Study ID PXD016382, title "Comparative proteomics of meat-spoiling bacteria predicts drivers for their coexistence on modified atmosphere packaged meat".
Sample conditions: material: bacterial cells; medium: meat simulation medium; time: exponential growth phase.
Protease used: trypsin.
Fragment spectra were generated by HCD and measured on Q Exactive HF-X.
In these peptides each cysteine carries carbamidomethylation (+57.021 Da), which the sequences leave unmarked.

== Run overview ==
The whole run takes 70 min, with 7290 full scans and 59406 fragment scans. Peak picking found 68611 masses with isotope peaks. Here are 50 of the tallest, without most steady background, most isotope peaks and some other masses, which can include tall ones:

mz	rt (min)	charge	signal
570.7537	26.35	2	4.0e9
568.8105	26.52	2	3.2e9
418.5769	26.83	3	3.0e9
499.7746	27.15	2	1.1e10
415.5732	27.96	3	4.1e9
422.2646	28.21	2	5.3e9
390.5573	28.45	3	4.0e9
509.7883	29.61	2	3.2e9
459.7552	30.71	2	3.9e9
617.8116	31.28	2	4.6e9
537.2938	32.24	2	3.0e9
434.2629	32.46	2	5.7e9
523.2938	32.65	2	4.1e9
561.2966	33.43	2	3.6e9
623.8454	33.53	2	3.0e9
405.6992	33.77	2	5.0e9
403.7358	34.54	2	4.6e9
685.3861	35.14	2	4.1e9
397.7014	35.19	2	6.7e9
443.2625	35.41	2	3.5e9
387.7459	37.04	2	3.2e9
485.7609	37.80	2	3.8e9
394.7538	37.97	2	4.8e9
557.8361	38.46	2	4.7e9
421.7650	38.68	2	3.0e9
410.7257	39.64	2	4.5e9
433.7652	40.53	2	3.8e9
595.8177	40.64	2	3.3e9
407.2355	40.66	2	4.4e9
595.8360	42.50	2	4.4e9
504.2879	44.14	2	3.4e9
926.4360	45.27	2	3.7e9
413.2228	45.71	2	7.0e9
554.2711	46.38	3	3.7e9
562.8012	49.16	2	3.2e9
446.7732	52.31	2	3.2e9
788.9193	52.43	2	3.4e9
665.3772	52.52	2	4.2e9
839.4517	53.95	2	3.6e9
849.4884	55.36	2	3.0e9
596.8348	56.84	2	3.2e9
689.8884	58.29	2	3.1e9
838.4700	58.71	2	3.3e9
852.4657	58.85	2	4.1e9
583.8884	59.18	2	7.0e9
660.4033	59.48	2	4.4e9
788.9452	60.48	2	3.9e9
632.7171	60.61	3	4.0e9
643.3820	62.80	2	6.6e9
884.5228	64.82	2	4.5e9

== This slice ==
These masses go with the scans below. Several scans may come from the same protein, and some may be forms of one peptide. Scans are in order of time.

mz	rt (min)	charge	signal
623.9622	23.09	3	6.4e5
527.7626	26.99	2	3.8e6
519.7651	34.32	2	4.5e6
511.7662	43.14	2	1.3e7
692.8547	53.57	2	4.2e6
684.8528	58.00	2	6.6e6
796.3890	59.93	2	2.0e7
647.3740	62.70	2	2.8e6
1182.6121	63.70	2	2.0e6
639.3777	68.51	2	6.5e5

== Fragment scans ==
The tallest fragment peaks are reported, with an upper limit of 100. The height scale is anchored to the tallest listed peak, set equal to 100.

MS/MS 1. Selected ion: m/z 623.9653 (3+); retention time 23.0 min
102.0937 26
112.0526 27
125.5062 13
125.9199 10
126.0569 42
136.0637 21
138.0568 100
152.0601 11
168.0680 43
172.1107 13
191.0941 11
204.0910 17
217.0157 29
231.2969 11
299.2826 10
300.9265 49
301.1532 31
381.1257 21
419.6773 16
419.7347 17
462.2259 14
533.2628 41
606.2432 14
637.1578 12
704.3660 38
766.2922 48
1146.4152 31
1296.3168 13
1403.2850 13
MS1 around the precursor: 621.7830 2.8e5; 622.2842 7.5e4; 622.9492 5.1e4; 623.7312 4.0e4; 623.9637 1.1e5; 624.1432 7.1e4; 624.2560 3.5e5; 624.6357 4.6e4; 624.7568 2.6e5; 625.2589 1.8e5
Best match: unknown

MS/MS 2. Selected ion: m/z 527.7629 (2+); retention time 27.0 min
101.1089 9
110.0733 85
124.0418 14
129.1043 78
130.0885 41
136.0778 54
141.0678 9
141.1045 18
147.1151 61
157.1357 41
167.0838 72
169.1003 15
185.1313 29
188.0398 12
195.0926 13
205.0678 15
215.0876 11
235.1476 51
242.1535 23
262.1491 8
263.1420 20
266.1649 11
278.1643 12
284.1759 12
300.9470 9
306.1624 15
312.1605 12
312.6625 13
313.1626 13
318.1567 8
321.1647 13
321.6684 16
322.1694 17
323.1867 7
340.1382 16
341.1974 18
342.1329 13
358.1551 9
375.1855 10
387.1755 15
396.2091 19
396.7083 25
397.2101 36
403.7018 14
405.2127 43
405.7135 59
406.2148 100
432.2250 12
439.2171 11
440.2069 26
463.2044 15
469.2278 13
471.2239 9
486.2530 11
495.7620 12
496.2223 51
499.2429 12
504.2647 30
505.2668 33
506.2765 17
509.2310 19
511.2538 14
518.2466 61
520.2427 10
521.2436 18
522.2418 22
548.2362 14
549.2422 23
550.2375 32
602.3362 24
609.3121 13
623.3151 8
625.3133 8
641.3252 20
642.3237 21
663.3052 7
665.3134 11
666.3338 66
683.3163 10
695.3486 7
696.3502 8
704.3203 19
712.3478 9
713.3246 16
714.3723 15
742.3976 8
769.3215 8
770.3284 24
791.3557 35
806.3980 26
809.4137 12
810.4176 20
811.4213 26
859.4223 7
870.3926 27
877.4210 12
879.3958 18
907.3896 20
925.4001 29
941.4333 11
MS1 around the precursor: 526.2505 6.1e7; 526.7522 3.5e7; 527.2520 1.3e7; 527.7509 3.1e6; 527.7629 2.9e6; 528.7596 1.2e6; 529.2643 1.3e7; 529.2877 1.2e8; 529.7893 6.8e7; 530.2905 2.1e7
Best match: LAGM(ox)GISM(ox)SR - 0.90
Annotation: 157.1357 (a2); 185.1313 (b2); 242.1535 (b3); 432.2250 (y4-CH4SO); 439.2171 (y9-CH4SO++); 471.2239 (y9++); 495.7620 (precursor-CH4SO++); 496.2223 (y4); 602.3362 (y6-CH4SO); 609.3121 (y5); 666.3338 (y6); 806.3980 (y8-CH4SO); 870.3926 (y8); 941.4333 (y9)

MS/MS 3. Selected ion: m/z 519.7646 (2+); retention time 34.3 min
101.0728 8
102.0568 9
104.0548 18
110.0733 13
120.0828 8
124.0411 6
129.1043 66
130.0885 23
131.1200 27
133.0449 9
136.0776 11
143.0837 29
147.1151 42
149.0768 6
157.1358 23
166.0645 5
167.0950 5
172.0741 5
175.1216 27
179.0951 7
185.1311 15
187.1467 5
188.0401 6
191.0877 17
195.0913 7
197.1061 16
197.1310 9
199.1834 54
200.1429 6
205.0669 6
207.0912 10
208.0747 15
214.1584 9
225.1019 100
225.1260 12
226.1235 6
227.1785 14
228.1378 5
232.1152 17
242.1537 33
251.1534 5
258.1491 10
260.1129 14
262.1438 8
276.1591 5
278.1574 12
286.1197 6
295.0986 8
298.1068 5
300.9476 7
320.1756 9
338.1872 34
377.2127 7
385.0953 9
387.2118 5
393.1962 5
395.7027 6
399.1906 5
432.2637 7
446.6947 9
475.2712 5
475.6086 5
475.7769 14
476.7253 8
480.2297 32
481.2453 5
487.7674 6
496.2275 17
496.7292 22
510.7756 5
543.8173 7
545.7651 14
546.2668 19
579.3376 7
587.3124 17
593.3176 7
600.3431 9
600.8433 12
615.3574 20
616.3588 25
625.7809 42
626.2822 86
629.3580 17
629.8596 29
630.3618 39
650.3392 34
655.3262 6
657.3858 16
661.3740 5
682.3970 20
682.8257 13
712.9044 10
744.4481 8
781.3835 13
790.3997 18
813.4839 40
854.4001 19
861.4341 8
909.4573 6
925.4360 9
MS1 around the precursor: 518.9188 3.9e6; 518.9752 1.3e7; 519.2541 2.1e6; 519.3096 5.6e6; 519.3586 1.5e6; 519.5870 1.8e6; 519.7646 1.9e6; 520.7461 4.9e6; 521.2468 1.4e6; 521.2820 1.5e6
Relative to scan 2, the neutral mass is about 16.00 Da lighter. Shared peaks include that scan's b2 and b3. Shifted by that mass: scan 2's y4 to 480.2297, y5 to 593.3176, y6 to 650.3392, y8 to 854.4001, y9 to 925.4360.
Best match: LAGM(ox)GISMSR - 0.90
Annotation: 104.0548 (Imm-M); 157.1358 (a2); 175.1216 (y1); 185.1311 (b2); 214.1584 (a3); 242.1537 (b3); 393.1962 (y3); 399.1906 (y7++); 480.2297 (y4); 487.7674 (precursor-CH4SO++); 593.3176 (y5); 650.3392 (y6); 790.3997 (y8-CH4SO); 854.4001 (y8); 861.4341 (y9-CH4SO); 925.4360 (y9)

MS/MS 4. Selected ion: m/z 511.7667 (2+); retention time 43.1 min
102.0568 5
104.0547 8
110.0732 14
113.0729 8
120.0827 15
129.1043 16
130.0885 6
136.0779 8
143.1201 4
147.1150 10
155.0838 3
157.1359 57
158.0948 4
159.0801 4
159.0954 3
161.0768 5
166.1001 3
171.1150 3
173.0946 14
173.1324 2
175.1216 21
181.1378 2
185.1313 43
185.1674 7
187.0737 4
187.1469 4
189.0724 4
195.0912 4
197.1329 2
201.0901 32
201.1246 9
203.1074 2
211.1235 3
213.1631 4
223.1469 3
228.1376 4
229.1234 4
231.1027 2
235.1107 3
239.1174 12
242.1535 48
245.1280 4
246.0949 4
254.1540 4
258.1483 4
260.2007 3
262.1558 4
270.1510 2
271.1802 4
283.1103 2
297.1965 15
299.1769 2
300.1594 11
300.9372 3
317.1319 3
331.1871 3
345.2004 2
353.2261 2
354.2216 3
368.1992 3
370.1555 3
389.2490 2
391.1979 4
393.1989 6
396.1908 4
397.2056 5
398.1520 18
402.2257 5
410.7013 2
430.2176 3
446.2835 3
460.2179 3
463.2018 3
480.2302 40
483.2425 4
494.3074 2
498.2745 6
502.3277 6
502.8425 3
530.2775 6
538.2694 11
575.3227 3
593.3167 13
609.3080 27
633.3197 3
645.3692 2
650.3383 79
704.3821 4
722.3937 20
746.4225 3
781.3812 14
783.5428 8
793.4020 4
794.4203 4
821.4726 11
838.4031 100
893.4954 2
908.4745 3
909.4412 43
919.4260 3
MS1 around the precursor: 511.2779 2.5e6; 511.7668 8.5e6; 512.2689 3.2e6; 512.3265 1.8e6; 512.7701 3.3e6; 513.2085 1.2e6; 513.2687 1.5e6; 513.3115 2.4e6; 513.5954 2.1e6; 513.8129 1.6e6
Compared with scan 3, this peptide measures about 16.00 Da lighter. Shared peaks include that scan's b2, b3, y1, y3, y4, y5 and y6. Moved by the same mass, divided by the ion's charge: that scan's y7++ to 391.1979, y8 to 838.4031, y9 to 909.4412.
Best match: LAGMGISMSR - 0.99
Annotation: 104.0547 (Imm-M); 143.1201 (int GI-CO); 157.1359 (a2); 158.0948 (y1-NH3); 161.0768 (int GM-CO); 171.1150 (int GI); 173.1324 (int IS-CO); 175.1216 (y1); 185.1313 (b2); 189.0724 (int GM); 201.1246 (int IS); 242.1535 (b3); 245.1280 (y2-NH3); 246.0949 (int GMG); 258.1483 (int GIS); 262.1558 (y2); 317.1319 (int AGMG); 391.1979 (y7++); 393.1989 (y3); 402.2257 (a5); 410.7013 (y8-H2O++); 430.2176 (b5); 463.2018 (y4-NH3); 480.2302 (y4); 593.3167 (y5); 650.3383 (y6); 781.3812 (y7); 838.4031 (y8); 909.4412 (y9)

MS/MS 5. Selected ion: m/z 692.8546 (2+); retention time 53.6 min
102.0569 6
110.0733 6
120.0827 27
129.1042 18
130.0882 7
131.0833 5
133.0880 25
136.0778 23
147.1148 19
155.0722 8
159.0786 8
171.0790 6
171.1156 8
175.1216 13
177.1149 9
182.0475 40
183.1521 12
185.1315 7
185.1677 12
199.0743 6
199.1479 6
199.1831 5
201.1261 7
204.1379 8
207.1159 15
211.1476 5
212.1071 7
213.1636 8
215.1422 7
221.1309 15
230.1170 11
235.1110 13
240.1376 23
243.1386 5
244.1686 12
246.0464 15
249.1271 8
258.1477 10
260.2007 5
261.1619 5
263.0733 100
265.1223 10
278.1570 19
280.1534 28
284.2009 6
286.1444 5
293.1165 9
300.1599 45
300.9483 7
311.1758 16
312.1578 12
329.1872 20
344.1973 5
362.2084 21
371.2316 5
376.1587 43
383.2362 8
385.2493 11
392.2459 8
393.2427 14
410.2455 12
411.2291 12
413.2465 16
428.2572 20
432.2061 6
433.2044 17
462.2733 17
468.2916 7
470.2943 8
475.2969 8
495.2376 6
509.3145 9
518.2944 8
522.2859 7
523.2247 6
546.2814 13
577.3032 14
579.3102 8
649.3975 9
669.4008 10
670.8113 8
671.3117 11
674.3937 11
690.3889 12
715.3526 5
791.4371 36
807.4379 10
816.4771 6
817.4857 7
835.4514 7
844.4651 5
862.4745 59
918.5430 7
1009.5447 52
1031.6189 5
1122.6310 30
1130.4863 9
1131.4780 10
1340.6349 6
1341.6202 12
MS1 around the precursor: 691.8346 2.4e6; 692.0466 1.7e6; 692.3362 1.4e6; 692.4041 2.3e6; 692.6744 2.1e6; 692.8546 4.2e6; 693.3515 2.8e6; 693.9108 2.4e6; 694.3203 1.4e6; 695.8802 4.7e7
Best match: DM(ox)LFATLDTSVR - 0.99
Annotation: 120.0827 (Imm-F); 175.1216 (y1); 199.0743 (b2-CH4SO); 263.0733 (b2); 312.1578 (b3-CH4SO); 344.1973 (y3-NH3); 376.1587 (b3); 462.2733 (y4); 495.2376 (a4); 523.2247 (b4); 577.3032 (y5); 690.3889 (y6); 791.4371 (y7); 844.4651 (y8-H2O); 862.4745 (y8); 1009.5447 (y9); 1122.6310 (y10)

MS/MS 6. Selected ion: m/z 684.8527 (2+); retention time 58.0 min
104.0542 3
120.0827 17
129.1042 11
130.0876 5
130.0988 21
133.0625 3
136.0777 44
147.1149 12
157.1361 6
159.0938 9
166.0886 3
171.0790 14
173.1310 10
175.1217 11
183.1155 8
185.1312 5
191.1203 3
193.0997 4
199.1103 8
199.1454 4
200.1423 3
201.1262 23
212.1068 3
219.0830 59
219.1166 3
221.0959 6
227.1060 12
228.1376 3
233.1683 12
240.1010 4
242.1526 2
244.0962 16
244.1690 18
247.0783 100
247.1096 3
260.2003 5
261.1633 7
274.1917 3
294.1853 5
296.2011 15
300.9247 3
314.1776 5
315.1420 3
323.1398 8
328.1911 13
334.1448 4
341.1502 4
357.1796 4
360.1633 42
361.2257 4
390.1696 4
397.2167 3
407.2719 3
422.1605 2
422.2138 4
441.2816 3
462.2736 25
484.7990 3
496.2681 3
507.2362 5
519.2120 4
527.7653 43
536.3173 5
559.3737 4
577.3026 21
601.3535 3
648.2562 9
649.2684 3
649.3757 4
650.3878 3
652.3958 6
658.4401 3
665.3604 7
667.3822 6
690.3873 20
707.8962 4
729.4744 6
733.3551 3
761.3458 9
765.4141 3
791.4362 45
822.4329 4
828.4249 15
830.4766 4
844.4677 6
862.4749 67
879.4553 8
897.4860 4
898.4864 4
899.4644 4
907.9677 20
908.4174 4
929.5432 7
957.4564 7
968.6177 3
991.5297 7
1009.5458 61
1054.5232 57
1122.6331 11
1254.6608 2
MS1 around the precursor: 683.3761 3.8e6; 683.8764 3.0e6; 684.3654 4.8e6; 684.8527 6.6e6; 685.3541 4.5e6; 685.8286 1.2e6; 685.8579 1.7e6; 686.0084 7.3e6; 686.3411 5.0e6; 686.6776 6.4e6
Relative to scan 5, the neutral mass is about 16.00 Da lighter. Recurring here: that scan's y1, y4, y5, y6, y7, y8, y9 and y10. Shifted by that mass: scan 5's b3 to 360.1633.
Best match: DMLFATLDTSVR - 0.99
Annotation: 104.0542 (Imm-M); 120.0827 (Imm-F); 175.1217 (y1); 191.1203 (int FA-CO); 219.0830 (a2); 219.1166 (int FA); 233.1683 (int LF-CO); 247.0783 (b2); 261.1633 (int LF); 274.1917 (y2); 360.1633 (b3); 361.2257 (y3); 462.2736 (y4); 496.2681 (y9-H2O++); 507.2362 (b4); 577.3026 (y5); 690.3873 (y6); 791.4362 (y7); 844.4677 (y8-H2O); 862.4749 (y8); 991.5297 (y9-H2O); 1009.5458 (y9); 1122.6331 (y10)
Likely also present: LSIPEYEELFK (2+), giving 147.1149 (y1); 201.1262 (b2); 294.1853 (y2); 407.2719 (y3); 536.3173 (y4); 665.3604 (y5); 828.4249 (y6); 1054.5232 (y8)

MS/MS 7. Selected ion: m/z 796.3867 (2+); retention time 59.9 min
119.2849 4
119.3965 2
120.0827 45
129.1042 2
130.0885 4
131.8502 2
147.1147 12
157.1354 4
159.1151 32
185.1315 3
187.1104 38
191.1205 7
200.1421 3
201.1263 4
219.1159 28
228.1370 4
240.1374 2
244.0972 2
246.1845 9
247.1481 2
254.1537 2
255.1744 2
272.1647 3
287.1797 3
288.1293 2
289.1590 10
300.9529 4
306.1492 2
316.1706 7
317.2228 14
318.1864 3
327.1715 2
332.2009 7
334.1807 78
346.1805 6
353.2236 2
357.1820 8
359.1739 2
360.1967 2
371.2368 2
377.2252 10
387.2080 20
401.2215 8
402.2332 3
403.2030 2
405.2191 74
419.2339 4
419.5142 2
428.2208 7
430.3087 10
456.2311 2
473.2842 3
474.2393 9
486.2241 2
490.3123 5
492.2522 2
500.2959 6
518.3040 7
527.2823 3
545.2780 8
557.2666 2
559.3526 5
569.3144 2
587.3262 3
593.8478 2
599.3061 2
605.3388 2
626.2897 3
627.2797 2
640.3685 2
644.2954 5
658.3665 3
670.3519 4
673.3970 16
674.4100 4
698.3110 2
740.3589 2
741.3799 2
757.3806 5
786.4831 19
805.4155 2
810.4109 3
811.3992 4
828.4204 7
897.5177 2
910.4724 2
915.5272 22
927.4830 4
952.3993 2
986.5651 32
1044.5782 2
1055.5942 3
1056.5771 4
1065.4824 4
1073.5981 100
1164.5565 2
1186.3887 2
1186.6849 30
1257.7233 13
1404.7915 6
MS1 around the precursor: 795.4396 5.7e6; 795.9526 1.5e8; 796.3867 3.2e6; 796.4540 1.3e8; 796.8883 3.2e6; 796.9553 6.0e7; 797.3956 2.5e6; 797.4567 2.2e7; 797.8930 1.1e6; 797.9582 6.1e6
Best match: NLEAVLECEIMDR - 0.90
Annotation: 200.1421 (a2); 228.1370 (b2); 357.1820 (b3); 428.2208 (b4); 527.2823 (b5); 640.3685 (b6); 952.3993 (y7); 1065.4824 (y8); 1164.5565 (y9)
Likely also present: SVFAISAEINELAVK (2+), giving 147.1147 (y1); 187.1104 (b2); 246.1845 (y2); 317.2228 (y3); 334.1807 (b3); 405.2191 (b4); 430.3087 (y4); 518.3040 (b5); 559.3526 (y5); 605.3388 (b6); 673.3970 (y6); 786.4831 (y7); 805.4155 (b8); 915.5272 (y8); 986.5651 (y9); 1073.5981 (y10); 1186.6849 (y11); 1257.7233 (y12); 1404.7915 (y13)

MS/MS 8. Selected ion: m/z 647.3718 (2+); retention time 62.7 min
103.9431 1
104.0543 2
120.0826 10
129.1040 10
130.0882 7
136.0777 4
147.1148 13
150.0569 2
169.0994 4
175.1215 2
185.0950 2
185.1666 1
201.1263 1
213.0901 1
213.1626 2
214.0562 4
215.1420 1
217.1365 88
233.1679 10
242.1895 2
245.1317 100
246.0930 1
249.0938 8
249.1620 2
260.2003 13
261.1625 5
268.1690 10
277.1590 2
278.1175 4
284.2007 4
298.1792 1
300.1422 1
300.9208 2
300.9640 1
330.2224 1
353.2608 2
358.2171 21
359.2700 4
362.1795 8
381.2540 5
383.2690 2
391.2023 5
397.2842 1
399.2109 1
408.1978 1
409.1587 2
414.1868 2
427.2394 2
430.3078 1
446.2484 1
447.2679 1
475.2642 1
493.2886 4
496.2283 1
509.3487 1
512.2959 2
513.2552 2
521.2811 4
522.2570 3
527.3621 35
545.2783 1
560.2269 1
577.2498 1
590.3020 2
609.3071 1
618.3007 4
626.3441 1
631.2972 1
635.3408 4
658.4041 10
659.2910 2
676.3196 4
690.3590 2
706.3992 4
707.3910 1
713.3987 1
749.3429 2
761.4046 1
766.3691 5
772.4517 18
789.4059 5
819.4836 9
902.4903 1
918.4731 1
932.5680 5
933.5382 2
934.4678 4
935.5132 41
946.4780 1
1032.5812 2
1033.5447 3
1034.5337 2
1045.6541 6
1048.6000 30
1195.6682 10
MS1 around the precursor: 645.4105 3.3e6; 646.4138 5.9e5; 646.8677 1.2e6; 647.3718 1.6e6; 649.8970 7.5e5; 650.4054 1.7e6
Best match: TM(ox)LILAIFAER - 0.90
Annotation: 104.0543 (Imm-M); 120.0826 (Imm-F); 175.1215 (y1); 185.0950 (b2-CH4SO); 249.0938 (b2); 298.1792 (b3-CH4SO); 362.1795 (b3); 447.2679 (a4); 475.2642 (b4); 706.3992 (y6); 819.4836 (y7); 932.5680 (y8); 1045.6541 (y9)

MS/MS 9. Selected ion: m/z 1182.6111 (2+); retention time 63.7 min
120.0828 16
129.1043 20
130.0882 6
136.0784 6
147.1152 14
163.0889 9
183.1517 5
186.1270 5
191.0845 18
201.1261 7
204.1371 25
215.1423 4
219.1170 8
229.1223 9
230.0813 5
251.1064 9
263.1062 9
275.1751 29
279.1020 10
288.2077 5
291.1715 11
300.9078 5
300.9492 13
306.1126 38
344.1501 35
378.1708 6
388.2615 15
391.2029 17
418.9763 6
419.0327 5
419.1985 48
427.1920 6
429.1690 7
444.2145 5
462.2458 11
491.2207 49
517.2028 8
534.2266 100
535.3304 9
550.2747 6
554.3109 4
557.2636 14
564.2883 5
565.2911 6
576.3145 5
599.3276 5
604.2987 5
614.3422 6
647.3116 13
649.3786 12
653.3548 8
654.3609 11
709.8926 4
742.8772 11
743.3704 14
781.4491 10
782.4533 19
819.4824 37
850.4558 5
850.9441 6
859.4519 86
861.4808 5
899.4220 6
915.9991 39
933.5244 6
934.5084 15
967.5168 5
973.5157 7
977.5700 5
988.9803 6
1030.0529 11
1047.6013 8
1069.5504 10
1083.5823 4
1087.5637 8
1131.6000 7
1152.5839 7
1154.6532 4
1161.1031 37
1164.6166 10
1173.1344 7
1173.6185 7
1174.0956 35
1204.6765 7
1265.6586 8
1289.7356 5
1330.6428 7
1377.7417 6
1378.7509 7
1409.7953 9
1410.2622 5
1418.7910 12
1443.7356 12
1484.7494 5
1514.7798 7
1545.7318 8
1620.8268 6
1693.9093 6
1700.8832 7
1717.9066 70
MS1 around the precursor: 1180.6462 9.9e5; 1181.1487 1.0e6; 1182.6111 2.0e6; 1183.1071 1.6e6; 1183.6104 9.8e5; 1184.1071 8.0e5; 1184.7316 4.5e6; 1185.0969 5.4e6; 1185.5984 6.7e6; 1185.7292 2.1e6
Best match: none found

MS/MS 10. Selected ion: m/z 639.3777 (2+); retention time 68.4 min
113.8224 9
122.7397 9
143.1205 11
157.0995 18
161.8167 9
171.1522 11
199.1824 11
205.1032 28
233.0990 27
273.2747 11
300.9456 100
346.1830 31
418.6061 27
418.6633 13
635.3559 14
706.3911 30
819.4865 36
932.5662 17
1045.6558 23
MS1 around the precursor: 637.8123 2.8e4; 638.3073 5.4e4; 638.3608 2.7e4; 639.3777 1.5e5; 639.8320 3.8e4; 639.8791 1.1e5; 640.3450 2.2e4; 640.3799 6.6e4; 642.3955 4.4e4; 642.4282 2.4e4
Relative to scan 8, the neutral mass is about 15.99 Da lighter. Recurring here: scan 8's y6, y7, y8 and y9. Shifted by that mass: that scan's b2 to 233.0990, b3 to 346.1830.
Best match: TMLILAIFAER - 0.99
Annotation: 205.1032 (a2); 233.0990 (b2); 346.1830 (b3); 635.3559 (y5); 706.3911 (y6); 819.4865 (y7); 932.5662 (y8); 1045.6558 (y9)

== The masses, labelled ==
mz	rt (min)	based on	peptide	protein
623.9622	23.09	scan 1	unknown	-
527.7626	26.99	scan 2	LAGM(ox)GISM(ox)SR	hflX
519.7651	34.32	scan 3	LAGM(ox)GISMSR	hflX
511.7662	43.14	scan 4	LAGMGISMSR	hflX
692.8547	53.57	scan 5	DM(ox)LFATLDTSVR	hflX
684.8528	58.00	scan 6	DMLFATLDTSVR	hflX
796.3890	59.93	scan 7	NLEAVLECEIMDR	hflX
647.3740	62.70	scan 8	TM(ox)LILAIFAER	hflX
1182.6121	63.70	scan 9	unknown	-
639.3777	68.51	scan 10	TMLILAIFAER	hflX

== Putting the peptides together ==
- Scans 2, 3, 4, 5, 6, 7, 8 and 10: 4 peptides of GTPase HflX (hflX, A0A1D2L616). These scans cover residues 85-108, 130-139 and 231-242 of its 418 residues.